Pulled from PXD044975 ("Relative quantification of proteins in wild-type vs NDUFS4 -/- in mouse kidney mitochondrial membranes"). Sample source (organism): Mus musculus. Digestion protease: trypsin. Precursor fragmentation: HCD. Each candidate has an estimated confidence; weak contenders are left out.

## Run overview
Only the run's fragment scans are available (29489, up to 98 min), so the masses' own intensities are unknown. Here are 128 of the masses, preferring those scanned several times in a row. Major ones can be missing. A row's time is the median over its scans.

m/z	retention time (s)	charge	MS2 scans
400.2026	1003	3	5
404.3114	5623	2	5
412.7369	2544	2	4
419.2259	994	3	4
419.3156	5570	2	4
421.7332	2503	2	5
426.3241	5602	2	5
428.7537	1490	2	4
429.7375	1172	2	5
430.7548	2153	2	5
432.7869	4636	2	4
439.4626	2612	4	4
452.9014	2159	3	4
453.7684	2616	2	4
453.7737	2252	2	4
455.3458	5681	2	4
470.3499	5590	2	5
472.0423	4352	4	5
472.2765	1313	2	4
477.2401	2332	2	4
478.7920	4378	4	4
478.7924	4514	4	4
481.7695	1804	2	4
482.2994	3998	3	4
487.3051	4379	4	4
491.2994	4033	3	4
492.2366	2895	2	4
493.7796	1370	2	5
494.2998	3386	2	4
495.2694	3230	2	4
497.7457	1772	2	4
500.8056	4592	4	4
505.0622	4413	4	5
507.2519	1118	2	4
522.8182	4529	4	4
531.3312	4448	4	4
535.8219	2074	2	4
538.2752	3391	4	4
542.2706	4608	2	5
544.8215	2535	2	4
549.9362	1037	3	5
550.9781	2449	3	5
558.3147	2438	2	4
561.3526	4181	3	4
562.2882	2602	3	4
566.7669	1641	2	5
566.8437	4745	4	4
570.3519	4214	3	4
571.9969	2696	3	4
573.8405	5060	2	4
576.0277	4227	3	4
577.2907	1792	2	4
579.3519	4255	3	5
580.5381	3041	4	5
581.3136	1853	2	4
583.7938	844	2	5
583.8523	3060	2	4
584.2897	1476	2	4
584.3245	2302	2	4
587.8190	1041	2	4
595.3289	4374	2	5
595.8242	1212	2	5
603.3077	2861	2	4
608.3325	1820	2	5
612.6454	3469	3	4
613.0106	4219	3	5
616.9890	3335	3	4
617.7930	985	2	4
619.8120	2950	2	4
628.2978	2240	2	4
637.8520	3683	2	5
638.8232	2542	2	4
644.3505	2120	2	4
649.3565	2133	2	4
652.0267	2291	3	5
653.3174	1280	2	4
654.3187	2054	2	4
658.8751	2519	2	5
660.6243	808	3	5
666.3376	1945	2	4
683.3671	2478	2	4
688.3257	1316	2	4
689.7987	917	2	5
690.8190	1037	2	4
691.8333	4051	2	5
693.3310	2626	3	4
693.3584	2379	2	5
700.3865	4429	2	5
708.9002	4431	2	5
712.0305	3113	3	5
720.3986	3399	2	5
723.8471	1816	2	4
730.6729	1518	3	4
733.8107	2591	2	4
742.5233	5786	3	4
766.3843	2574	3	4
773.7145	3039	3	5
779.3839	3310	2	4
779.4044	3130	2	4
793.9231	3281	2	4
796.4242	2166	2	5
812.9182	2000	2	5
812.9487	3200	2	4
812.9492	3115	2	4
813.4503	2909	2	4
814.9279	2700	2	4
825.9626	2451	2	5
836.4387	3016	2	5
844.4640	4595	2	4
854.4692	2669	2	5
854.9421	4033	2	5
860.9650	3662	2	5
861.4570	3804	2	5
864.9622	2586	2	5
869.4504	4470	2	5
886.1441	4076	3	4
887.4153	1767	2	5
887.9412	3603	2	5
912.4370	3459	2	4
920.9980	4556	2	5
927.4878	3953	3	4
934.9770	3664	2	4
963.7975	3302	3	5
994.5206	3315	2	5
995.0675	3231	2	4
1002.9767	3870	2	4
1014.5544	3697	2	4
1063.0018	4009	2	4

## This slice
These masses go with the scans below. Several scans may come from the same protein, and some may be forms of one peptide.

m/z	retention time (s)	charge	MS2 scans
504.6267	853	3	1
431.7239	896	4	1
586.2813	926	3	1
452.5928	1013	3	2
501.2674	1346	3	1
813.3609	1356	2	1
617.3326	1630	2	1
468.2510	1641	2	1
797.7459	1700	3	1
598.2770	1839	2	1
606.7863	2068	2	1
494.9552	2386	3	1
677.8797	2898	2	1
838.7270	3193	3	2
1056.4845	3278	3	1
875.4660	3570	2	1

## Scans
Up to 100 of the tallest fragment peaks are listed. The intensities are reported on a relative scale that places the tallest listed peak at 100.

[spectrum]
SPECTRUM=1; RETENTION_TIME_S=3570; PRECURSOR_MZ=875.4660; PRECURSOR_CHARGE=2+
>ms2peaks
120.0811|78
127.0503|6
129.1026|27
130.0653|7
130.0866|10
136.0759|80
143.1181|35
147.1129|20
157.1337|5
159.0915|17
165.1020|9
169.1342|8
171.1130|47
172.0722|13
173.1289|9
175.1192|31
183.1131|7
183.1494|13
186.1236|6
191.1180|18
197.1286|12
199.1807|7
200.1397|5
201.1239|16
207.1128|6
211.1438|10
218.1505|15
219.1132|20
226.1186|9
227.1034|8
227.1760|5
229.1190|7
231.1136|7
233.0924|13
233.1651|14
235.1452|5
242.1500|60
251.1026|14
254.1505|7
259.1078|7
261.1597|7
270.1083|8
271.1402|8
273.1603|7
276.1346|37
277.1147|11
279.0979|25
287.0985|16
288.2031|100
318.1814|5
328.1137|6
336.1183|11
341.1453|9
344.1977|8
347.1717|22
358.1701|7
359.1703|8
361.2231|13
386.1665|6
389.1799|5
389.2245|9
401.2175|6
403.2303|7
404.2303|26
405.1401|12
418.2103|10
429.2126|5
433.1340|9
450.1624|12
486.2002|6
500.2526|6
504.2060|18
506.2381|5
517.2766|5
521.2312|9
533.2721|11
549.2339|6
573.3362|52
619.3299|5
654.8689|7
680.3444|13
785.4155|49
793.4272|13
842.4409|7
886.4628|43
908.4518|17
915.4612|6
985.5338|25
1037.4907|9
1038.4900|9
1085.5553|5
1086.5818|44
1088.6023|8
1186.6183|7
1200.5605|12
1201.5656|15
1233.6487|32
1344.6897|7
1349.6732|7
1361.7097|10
Fragment ions:
175.1192: y1
288.2031: y2
403.2303: y3
573.3362: y5
785.4155: y7
886.4628: y8
985.5338: y9
1086.5818: y10
1233.6487: y11
1361.7097: y12
171.1130: b2
242.1500: b3
517.2766: b5
1344.6897: y12-NH3
500.2526: b5-NH3
143.1181: a2
173.1289: int(TV-CO)
183.1131: int(TV-H2O)
191.1180: int(AF-CO)
201.1239: int(TV)
219.1132: int(AF)
229.1190: int(ID)
270.1083: int(PDG)
276.1346: int(FQ)
318.1814: int(VAF)
347.1717: int(AFQ)
120.0811: immonium F
Best hit: AVAFQFTVTPDGIDLR, 0.99
From: Carnitine O-palmitoyltransferase 1, liver isoform (Cpt1a, P97742)

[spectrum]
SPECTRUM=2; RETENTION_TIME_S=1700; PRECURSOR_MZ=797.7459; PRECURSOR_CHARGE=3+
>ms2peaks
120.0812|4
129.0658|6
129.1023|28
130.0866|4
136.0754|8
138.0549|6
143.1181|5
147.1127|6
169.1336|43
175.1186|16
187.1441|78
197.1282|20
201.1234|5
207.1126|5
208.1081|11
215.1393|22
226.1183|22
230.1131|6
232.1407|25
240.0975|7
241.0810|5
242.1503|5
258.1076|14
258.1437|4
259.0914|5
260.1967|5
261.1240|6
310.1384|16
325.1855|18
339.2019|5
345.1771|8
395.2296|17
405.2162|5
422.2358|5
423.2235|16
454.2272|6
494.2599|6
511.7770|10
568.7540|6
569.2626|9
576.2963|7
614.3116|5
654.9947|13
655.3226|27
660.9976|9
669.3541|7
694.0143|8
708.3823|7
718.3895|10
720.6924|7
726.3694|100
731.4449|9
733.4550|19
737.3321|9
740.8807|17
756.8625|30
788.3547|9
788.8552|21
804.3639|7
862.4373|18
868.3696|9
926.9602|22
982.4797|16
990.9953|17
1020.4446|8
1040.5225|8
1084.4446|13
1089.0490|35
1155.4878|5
Fragment ions:
175.1186: y1
232.1407: y2
708.3823: y6
511.7770: y9(2+)
576.2963: y10(2+)
740.8807: y13(2+)
862.4373: y15(2+)
926.9602: y16(2+)
990.9953: y17(2+)
1040.5225: y18(2+)
694.0143: y18(3+)
1089.0490: y19(2+)
726.3694: y19(3+)
215.1393: b2
982.4797: y17-NH3(2+)
197.1282: b2-H2O
187.1441: a2
325.1855: int(PVQ)
345.1771: int(KDT)
454.2272: int(PVQE)
Best hit: TLPVQEKDTVEESARPHLEGR, 0.99
From: NADH:ubiquinone oxidoreductase core subunit V3 (Ndufv3, Q3U422)

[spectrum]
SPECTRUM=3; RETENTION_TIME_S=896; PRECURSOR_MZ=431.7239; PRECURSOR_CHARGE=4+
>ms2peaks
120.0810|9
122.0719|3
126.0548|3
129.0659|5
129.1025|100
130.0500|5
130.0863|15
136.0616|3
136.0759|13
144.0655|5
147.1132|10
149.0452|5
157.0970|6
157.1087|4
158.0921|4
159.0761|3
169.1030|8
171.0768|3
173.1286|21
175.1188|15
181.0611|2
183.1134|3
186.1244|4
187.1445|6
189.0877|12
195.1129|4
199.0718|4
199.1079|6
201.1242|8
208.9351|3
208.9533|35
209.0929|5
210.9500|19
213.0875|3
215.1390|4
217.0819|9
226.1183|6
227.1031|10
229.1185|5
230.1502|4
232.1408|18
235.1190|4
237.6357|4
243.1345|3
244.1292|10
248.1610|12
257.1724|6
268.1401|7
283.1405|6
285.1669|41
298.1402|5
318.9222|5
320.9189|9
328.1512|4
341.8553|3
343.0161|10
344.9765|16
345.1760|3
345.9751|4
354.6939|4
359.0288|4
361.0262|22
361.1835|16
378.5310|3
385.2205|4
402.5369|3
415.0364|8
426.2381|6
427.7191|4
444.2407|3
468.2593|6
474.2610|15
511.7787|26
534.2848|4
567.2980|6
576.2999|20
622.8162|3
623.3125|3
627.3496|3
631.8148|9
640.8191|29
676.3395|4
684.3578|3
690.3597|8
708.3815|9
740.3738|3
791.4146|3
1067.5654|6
Against scan 2, this peptide measures about 667.35 Da lighter. Shared peaks include scan 2's y1, y2, y6, y9(2+) and y10(2+).
Fragment ions:
175.1188: y1
232.1408: y2
361.1835: y3
474.2610: y4
237.6357: y4(2+)
708.3815: y6
354.6939: y6(2+)
468.2593: y8(2+)
511.7787: y9(2+)
576.2999: y10(2+)
640.8191: y11(2+)
690.3597: y12(2+)
244.1292: b2
345.1760: b3
444.2407: b4
157.1087: y1-H2O
158.0921: y1-NH3
567.2980: y10-H2O(2+)
631.8148: y11-H2O(2+)
226.1183: b2-H2O
227.1031: b2-NH3
328.1512: b3-NH3
426.2381: b4-H2O
Best hit: KDTVEESARPHLEGR, 0.99
From: NADH:ubiquinone oxidoreductase core subunit V3 (Ndufv3, Q3U422)

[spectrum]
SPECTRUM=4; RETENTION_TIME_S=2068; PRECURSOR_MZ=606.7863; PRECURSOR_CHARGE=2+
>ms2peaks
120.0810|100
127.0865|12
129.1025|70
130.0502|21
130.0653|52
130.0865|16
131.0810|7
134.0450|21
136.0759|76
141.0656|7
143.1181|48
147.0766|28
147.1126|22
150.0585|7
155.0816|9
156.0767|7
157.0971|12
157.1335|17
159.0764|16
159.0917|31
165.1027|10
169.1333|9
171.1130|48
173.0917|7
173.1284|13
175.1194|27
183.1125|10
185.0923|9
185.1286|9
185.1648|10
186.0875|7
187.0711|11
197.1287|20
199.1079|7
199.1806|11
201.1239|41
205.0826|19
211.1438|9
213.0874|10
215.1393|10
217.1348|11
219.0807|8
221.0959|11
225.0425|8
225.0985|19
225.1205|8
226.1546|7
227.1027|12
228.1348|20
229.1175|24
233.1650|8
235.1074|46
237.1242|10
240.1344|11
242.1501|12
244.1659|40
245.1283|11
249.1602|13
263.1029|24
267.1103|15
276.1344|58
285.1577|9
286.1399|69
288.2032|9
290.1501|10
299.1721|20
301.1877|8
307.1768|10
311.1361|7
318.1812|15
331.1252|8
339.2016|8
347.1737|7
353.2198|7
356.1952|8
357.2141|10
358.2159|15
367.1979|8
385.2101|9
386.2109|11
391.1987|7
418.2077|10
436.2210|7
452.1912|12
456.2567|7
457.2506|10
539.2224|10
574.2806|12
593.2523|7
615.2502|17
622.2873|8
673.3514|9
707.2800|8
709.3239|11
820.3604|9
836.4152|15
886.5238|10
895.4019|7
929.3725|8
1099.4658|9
Fragment ions:
134.0450: y1
205.0826: y2
615.2502: y5
929.3725: y8
1099.4658: y10
171.1130: b2
187.0711: y2-H2O
143.1181: a2
159.0917: immonium W
Best hit: IGINAEHSWAD, 0.75
From: Carnitine O-palmitoyltransferase 1, liver isoform (Cpt1a, P97742), if the peptide is right

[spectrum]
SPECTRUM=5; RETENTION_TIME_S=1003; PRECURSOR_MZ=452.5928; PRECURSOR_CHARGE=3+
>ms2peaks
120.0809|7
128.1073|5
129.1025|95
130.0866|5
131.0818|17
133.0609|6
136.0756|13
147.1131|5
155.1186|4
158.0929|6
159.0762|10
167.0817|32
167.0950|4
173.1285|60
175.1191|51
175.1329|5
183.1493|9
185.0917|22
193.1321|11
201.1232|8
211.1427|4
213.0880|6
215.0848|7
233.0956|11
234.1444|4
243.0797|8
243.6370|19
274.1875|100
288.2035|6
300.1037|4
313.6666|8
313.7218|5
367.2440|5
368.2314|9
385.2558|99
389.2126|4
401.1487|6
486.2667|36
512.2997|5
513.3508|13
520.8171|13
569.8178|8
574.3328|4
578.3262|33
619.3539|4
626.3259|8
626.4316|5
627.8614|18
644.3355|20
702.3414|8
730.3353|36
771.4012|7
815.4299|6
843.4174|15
Fragment ions:
175.1191: y1
288.2035: y2
385.2558: y3
193.1321: y3(2+)
513.3508: y4
626.4316: y5
313.7218: y5(2+)
520.8171: y8(2+)
578.3262: y9(2+)
627.8614: y10(2+)
201.1232: b2
730.3353: b6
843.4174: b7
486.2667: b8(2+)
158.0929: y1-NH3
367.2440: y3-H2O
368.2314: y3-NH3
512.2997: y8-NH3(2+)
569.8178: y9-NH3(2+)
619.3539: y10-NH3(2+)
173.1285: a2
702.3414: a6
815.4299: a7
183.1493: int(PI-CO)
211.1427: int(PI)
Best hit: TVDREELKPIR, 0.99
From: Carnitine O-palmitoyltransferase 1, liver isoform (Cpt1a, P97742)

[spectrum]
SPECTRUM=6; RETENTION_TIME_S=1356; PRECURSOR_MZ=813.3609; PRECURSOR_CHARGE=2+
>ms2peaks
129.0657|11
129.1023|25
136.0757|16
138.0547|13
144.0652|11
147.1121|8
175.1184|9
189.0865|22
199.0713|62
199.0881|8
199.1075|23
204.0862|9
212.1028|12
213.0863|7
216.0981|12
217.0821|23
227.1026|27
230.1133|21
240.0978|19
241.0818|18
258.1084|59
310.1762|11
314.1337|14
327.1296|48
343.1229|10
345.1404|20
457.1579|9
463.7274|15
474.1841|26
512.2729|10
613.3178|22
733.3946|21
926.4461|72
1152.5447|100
Fragment ions:
147.1121: y1
310.1762: y2
512.2729: y4
613.3178: y5
926.4461: y8
463.7274: y8(2+)
1152.5447: y10
217.0821: b2
345.1404: b3
474.1841: b4
129.1023: y1-H2O
199.0713: b2-H2O
327.1296: b3-H2O
457.1579: b4-NH3
189.0865: a2
199.1075: int(PT)
212.1028: int(TQ-H2O)
227.1026: int(EP)
230.1133: int(TQ)
240.0978: int(QE-H2O)
258.1084: int(QE)
314.1337: int(PTD)
136.0757: immonium Y
Best hit: DTQEPEPTDTTTYK, 0.99
From: NADH:ubiquinone oxidoreductase core subunit V3 (Ndufv3, Q3U422)

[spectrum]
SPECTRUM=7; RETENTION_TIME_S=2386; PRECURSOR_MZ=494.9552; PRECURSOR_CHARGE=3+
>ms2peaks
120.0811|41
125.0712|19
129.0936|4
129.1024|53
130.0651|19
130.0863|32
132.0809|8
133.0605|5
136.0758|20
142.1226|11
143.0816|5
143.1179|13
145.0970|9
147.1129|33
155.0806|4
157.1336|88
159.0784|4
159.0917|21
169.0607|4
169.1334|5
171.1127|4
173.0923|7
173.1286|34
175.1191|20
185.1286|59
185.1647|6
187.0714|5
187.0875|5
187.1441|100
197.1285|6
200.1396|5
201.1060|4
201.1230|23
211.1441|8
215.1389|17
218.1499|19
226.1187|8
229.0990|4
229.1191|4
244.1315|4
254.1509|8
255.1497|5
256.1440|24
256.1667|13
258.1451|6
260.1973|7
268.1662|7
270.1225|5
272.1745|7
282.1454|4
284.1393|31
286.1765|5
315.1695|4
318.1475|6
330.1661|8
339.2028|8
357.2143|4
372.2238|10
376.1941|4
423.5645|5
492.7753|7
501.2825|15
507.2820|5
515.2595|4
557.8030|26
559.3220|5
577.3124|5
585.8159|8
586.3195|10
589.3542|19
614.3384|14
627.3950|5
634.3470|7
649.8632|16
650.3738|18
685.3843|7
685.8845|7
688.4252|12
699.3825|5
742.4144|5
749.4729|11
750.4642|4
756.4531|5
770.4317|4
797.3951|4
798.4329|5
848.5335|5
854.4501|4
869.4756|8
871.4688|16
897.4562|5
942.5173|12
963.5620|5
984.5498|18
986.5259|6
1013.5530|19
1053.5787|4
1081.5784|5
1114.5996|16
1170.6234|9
Fragment ions:
147.1129: y1
218.1499: y2
501.2825: y4
756.4531: y6
942.5173: y8
1013.5530: y9
507.2820: y9(2+)
1114.5996: y10
557.8030: y10(2+)
649.8632: y12(2+)
685.3843: y13(2+)
185.1286: b2
256.1667: b3
129.1024: y1-H2O
130.0863: y1-NH3
200.1396: y2-H2O
201.1230: y2-NH3
854.4501: y7-NH3
157.1336: a2
226.1187: int(TAA-H2O)
244.1315: int(TAA)
268.1662: int(ALT-H2O)
286.1765: int(ALT)
357.2143: int(AALT)
159.0917: immonium W
685.8845: y13(2+) iso1
Best hit: LAALTAADRVPWAK, 0.90
From: Carnitine O-palmitoyltransferase 1, liver isoform (Cpt1a, P97742)

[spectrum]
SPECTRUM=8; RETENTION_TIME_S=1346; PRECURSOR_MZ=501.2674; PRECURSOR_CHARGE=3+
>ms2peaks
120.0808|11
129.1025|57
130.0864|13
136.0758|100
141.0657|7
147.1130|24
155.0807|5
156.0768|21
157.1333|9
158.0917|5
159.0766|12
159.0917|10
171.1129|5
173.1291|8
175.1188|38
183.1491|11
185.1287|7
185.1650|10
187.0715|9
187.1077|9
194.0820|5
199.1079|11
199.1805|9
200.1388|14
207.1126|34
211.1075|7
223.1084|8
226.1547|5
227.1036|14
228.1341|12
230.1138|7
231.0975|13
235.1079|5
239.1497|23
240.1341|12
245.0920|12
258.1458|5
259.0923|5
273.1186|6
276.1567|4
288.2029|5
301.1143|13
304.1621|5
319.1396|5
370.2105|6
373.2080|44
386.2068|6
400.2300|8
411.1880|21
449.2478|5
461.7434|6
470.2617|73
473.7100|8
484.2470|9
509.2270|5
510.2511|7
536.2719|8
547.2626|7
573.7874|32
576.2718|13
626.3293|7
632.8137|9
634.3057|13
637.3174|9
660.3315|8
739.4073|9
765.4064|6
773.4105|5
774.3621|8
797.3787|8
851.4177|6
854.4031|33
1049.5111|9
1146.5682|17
Fragment ions:
147.1130: y1
276.1567: y2
373.2080: y3
187.1077: y3(2+)
536.2719: y4
637.3174: y5
851.4177: y7
1049.5111: y9
1146.5682: y10
573.7874: y10(2+)
228.1341: b2
129.1025: y1-H2O
130.0864: y1-NH3
258.1458: y2-H2O
211.1075: b2-NH3
200.1388: a2
411.1880: int(PPTD)
136.0758: immonium Y
Best hit: VQKPPTDVTYPEK, 0.99
From: NADH:ubiquinone oxidoreductase core subunit V3 (Ndufv3, Q3U422)

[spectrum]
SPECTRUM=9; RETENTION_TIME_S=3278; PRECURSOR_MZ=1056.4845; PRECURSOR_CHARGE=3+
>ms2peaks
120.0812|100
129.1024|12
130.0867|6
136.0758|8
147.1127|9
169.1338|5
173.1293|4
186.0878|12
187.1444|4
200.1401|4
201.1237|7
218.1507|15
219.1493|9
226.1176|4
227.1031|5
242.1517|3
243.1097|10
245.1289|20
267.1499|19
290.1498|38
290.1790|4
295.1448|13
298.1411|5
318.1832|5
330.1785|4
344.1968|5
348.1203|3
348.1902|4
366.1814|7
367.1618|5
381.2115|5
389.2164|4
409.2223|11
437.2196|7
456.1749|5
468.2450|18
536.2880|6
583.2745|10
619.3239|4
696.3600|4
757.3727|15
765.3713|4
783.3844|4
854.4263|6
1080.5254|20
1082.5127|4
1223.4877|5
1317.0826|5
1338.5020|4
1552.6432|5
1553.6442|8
Fragment ions:
147.1127: y1
218.1507: y2
381.2115: y3
468.2450: y4
583.2745: y5
696.3600: y6
783.3844: y7
854.4263: y8
1080.5254: y10
290.1498: b3
437.2196: b4
536.2880: b5
129.1024: y1-H2O
130.0867: y1-NH3
200.1401: y2-H2O
201.1237: y2-NH3
765.3713: y7-H2O
619.3239: b6-H2O
409.2223: a4
186.0878: int(QG)
227.1031: int(PE)
267.1499: int(FF-CO)
295.1448: int(FF)
298.1411: int(PEA)
348.1902: int(FVT)
366.1814: int(AFF)
120.0812: immonium F
136.0758: immonium Y
Best hit: AAFFVTLDESEQGYREEDPEASIDSYAK, 0.90
From: Carnitine O-palmitoyltransferase 1, liver isoform (Cpt1a, P97742)

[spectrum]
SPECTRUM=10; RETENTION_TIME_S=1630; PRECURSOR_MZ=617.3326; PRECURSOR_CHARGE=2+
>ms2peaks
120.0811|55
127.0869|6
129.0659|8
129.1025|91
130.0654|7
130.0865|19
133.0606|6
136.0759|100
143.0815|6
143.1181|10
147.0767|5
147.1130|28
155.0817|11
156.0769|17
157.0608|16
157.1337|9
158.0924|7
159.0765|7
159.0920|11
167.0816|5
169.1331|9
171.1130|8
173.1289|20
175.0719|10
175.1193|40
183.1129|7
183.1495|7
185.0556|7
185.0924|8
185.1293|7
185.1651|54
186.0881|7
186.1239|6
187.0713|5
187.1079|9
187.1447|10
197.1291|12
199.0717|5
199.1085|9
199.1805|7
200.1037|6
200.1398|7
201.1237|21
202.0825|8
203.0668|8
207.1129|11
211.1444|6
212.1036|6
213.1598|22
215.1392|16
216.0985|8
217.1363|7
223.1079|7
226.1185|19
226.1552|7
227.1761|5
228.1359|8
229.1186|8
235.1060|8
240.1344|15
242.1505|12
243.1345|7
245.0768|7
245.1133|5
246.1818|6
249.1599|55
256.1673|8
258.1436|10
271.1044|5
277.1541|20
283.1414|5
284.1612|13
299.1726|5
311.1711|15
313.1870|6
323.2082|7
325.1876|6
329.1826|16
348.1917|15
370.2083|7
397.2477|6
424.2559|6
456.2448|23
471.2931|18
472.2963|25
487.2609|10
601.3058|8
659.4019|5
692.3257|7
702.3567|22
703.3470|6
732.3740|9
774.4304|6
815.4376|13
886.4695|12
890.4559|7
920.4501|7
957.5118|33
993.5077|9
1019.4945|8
Fragment ions:
175.1193: y1
487.2609: y4
601.3058: y5
702.3567: y6
815.4376: y7
886.4695: y8
957.5118: y9
277.1541: b2
348.1917: b3
158.0924: y1-NH3
249.1599: a2
256.1673: int(IAA)
311.1711: int(ITN-H2O)
329.1826: int(ITN)
136.0759: immonium Y
Best hit: YIAAITNPSQR, 0.99
From: Unconventional myosin-Id (Myo1d, Q5SYD0)

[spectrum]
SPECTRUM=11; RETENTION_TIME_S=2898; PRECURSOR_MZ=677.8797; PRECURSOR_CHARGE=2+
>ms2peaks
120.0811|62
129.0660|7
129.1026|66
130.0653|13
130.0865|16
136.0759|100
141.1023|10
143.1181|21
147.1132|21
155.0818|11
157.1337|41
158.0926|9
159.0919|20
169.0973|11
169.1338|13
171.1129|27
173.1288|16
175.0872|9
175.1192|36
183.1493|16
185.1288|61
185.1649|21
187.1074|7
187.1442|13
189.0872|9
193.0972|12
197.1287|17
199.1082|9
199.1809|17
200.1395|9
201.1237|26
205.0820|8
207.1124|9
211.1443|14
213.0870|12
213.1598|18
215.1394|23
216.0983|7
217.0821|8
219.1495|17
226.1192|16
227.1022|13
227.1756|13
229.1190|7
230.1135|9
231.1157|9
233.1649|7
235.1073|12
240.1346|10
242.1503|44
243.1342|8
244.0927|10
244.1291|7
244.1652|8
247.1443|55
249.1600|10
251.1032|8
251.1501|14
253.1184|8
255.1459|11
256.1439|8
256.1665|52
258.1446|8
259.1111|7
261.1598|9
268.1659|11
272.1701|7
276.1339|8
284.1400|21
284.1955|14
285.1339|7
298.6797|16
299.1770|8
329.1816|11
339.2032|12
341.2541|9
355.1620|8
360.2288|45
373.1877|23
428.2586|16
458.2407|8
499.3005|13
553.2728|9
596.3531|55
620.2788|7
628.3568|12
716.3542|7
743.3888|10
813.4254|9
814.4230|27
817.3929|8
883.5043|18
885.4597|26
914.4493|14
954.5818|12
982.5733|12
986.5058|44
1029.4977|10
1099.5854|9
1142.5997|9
Against scan 7, the neutral mass is about 128.10 Da lighter. Recurring here: scan 7's b2 and b3. Moved by the same mass: that scan's y4 to 373.1877 (y3 here), y6 to 628.3568 (y5 here), y8 to 814.4230 (y7 here), y9 to 885.4597 (y8 here), y10 to 986.5058 (y9 here).
Fragment ions:
276.1339: y2
373.1877: y3
628.3568: y5
743.3888: y6
814.4230: y7
885.4597: y8
986.5058: y9
1099.5854: y10
185.1288: b2
256.1665: b3
883.5043: b9
982.5733: b10
157.1337: a2
226.1192: int(TAA-H2O)
244.1291: int(TAA)
159.0919: immonium W
Best hit: LAALTAADRVPWA, 0.99
From: Carnitine O-palmitoyltransferase 1, liver isoform (Cpt1a, P97742)

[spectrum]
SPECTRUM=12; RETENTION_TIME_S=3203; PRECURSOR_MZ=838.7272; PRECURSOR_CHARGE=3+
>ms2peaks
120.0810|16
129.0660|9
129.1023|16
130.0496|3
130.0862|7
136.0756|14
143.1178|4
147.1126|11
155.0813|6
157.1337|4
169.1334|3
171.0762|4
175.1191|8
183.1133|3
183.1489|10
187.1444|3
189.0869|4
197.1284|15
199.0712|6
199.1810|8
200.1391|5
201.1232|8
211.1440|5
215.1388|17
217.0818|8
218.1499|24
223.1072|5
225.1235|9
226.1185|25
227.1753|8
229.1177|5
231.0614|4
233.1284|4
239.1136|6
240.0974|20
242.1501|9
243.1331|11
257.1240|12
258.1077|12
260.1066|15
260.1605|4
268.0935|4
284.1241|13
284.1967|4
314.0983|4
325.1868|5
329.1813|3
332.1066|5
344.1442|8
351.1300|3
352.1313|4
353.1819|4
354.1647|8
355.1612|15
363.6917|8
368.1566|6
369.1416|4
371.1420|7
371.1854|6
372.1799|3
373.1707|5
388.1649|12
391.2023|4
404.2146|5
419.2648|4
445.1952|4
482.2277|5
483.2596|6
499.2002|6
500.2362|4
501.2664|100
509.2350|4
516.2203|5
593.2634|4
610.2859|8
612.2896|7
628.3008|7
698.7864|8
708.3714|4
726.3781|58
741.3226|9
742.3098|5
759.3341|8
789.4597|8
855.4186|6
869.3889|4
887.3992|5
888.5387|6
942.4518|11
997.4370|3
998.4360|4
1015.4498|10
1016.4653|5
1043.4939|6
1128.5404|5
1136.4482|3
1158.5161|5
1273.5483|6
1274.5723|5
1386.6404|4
Fragment ions:
147.1126: y1
218.1499: y2
404.2146: y4
501.2664: y5
726.3781: y7
363.6917: y7(2+)
855.4186: y8
942.4518: y9
1043.4939: y10
1158.5161: y11
1273.5483: y12
1386.6404: y13
243.1331: b2
372.1799: b3
500.2362: b4
628.3008: b5
759.3341: b6
887.3992: b7
1015.4498: b8
1128.5404: b9
129.1023: y1-H2O
130.0862: y1-NH3
200.1391: y2-H2O
201.1232: y2-NH3
329.1813: y3-H2O
483.2596: y5-H2O
612.2896: y6-NH3
708.3714: y7-H2O
225.1235: b2-H2O
354.1647: b3-H2O
482.2277: b4-H2O
610.2859: b5-H2O
741.3226: b6-H2O
742.3098: b6-NH3
869.3889: b7-H2O
997.4370: b8-H2O
998.4360: b8-NH3
215.1388: a2
155.0813: int(PG)
171.0762: int(TS-H2O)
189.0869: int(TS)
199.0712: int(DT-H2O)
199.1810: int(IL-CO)
217.0818: int(DT)
226.1185: int(PQ)
227.1753: int(IL)
229.1177: int(LD)
231.0614: int(DD)
240.0974: int(EQ-H2O)
242.1501: int(QI)
257.1240: int(QQ)
258.1077: int(EQ)
260.1066: int(QM)
284.1241: int(PGE)
314.0983: int(DDT-H2O)
332.1066: int(DDT)
344.1442: int(LDD)
355.1612: int(EPQ)
388.1649: int(QQM)
445.1952: int(LDDT)
509.2350: int(PQPGE)
516.2203: int(QQMQ)
Best hit: ELEQQMQQILDDTSEPQPGEAK, 0.99
From: Carnitine O-palmitoyltransferase 1, liver isoform (Cpt1a, P97742)

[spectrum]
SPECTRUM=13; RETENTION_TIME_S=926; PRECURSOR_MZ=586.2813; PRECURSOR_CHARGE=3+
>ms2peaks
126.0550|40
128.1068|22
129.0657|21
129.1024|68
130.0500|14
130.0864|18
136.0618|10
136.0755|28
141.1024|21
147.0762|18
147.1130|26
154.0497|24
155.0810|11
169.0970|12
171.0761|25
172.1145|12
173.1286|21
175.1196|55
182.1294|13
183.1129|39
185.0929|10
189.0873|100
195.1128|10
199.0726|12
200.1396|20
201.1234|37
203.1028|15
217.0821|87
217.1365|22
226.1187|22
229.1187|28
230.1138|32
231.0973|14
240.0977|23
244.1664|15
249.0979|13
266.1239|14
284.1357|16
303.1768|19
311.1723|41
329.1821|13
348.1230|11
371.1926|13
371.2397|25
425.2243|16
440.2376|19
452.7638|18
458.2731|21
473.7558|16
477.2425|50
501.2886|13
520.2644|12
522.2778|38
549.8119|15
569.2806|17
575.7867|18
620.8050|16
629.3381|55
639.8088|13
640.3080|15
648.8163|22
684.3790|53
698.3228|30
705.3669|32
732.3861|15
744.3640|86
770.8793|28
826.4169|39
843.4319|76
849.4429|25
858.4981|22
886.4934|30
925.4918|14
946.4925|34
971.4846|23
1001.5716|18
Fragment ions:
175.1196: y1
303.1768: y2
440.2376: y3
569.2806: y4
698.3228: y5
826.4169: y6
925.4918: y7
520.2644: y8(2+)
648.8163: y10(2+)
705.3669: y11(2+)
770.8793: y12(2+)
217.0821: b2
348.1230: b3
575.7867: y9-NH3(2+)
639.8088: y10-H2O(2+)
640.3080: y10-NH3(2+)
199.0726: b2-H2O
189.0873: a2
371.1926: int(LEQ)
Best hit: SEMLEQNVKEEHQR, 0.99
From: NADH:ubiquinone oxidoreductase core subunit V3 (Ndufv3, Q3U422)

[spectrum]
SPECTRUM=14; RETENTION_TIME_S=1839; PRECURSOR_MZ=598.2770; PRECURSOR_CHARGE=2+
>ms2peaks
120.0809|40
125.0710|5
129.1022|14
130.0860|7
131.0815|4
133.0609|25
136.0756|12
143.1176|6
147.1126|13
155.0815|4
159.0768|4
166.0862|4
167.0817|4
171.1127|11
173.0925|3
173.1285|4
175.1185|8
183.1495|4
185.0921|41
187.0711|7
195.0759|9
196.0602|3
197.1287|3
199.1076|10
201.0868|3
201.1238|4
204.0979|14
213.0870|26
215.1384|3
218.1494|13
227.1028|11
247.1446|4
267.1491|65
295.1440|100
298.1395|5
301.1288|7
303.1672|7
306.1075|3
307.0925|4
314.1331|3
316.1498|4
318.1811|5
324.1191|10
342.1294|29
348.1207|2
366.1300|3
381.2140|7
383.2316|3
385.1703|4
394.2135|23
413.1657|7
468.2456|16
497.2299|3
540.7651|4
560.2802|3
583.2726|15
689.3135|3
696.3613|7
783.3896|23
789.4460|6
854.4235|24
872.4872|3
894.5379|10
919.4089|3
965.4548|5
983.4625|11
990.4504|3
Against scan 9, this peptide measures about 1971.89 Da lighter. Recurring here: that scan's y1, y2, y3, y4, y5, y6, y7 and y8.
Fragment ions:
147.1126: y1
218.1494: y2
381.2140: y3
468.2456: y4
583.2726: y5
696.3613: y6
783.3896: y7
854.4235: y8
983.4625: y9
540.7651: y10(2+)
213.0870: b2
342.1294: b3
413.1657: b4
129.1022: y1-H2O
130.0860: y1-NH3
201.1238: y2-NH3
965.4548: y9-H2O
195.0759: b2-H2O
324.1191: b3-H2O
185.0921: a2
314.1331: a3
385.1703: a4
298.1395: int(PEA)
316.1498: int(SID)
348.1207: int(DSY-H2O)
366.1300: int(DSY)
136.0756: immonium Y
Best hit: DPEASIDSYAK, 0.99
From: Carnitine O-palmitoyltransferase 1, liver isoform (Cpt1a, P97742)

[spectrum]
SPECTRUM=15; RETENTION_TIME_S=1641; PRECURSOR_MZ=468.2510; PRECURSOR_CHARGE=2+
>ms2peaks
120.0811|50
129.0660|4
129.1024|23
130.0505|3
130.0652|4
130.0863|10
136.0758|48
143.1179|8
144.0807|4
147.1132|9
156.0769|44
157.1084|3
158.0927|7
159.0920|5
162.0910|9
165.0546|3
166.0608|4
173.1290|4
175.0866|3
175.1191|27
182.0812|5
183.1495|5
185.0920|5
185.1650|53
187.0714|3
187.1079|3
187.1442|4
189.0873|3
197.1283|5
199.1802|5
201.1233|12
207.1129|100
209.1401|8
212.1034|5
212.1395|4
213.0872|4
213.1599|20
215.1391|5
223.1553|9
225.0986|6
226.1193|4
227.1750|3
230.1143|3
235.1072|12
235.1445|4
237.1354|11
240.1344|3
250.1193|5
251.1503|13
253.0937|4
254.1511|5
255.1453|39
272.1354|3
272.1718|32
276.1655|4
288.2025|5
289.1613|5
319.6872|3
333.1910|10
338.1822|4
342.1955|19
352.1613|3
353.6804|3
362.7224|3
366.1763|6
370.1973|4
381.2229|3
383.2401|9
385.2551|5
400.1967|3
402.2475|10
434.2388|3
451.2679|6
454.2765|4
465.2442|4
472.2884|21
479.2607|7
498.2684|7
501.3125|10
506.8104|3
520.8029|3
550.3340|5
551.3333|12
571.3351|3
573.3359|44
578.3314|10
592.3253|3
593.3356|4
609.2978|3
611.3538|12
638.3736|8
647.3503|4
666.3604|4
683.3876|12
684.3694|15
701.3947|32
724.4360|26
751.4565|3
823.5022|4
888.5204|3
Fragment ions:
175.1191: y1
272.1718: y2
385.2551: y3
472.2884: y4
573.3359: y5
701.3947: y6
235.1072: b2
157.1084: y1-H2O
158.0927: y1-NH3
255.1453: y2-NH3
454.2765: y4-H2O
683.3876: y6-H2O
684.3694: y6-NH3
342.1955: y6-H2O(2+)
207.1129: a2
120.0811: immonium F
Best hit: SFQTSLPR, 0.99
From: Carnitine O-palmitoyltransferase 1, liver isoform (Cpt1a, P97742)

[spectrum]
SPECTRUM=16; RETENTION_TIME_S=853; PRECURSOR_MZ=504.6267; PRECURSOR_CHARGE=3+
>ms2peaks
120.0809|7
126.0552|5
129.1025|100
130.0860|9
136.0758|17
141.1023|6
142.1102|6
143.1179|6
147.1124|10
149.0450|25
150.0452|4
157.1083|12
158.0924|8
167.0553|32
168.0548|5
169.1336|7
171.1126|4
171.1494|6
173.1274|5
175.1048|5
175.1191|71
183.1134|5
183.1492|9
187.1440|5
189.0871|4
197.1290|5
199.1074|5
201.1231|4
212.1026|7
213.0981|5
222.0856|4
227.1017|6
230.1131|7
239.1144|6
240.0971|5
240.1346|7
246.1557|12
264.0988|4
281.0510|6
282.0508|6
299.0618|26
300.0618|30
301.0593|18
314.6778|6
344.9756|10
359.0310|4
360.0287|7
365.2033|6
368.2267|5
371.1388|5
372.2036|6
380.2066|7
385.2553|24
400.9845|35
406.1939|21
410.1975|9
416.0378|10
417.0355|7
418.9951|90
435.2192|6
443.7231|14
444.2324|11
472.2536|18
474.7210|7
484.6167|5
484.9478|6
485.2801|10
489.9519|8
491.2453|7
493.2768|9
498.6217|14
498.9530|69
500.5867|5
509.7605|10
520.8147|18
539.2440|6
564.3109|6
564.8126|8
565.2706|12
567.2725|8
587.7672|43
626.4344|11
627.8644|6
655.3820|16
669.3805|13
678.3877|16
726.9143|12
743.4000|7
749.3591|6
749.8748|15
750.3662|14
Relative to scan 5, the neutral mass is about 156.10 Da heavier. The peaks in common include that scan's y1, y3, y5, y8(2+) and y10(2+). Shifted by that mass, divided by the ion's charge: that scan's b8(2+) to 564.3109 (b9(2+) here).
Fragment ions:
175.1191: y1
385.2553: y3
626.4344: y5
520.8147: y8(2+)
627.8644: y10(2+)
678.3877: y11(2+)
472.2536: b4
314.6778: b5(2+)
443.7231: b7(2+)
564.3109: b9(2+)
669.3805: b11(2+)
157.1083: y1-H2O
158.0924: y1-NH3
368.2267: y3-NH3
498.6217: p-H2O(3+)
498.9530: p-NH3(3+)
564.8126: b9(2+) iso1
Best hit: RTVDREELKPIR, 0.99
From: Carnitine O-palmitoyltransferase 1, liver isoform (Cpt1a, P97742)

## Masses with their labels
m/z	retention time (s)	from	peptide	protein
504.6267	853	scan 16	RTVDREELKPIR	Cpt1a
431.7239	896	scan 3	KDTVEESARPHLEGR	Ndufv3
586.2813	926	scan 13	SEMLEQNVKEEHQR	Ndufv3
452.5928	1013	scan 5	TVDREELKPIR	Cpt1a
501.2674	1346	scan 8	VQKPPTDVTYPEK	Ndufv3
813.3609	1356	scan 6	DTQEPEPTDTTTYK	Ndufv3
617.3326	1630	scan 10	YIAAITNPSQR	Myo1d
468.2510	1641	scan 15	SFQTSLPR	Cpt1a
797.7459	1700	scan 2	TLPVQEKDTVEESARPHLEGR	Ndufv3
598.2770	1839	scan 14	DPEASIDSYAK	Cpt1a
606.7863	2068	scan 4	IGINAEHSWAD (uncertain)	Cpt1a, if the peptide is right
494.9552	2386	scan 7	LAALTAADRVPWAK	Cpt1a
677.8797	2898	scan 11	LAALTAADRVPWA	Cpt1a
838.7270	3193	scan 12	ELEQQMQQILDDTSEPQPGEAK	Cpt1a
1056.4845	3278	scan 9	AAFFVTLDESEQGYREEDPEASIDSYAK	Cpt1a
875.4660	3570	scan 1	AVAFQFTVTPDGIDLR	Cpt1a

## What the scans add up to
- Scans 1, 5, 7, 9, 11, 12, 14, 15 and 16: 9 peptides of Carnitine O-palmitoyltransferase 1, liver isoform (Cpt1a, P97742). These scans cover residues 7-22, 166-173, 284-295, 358-393 and 414-441 of its 773 residues. Scan 4 may belong here too.
- Scans 2, 3, 6, 8 and 13: 5 peptides of NADH:ubiquinone oxidoreductase core subunit V3 (Ndufv3, Q3U422). These scans cover residues 212-224, 254-267, 378-398 and 419-432 of its 468 residues.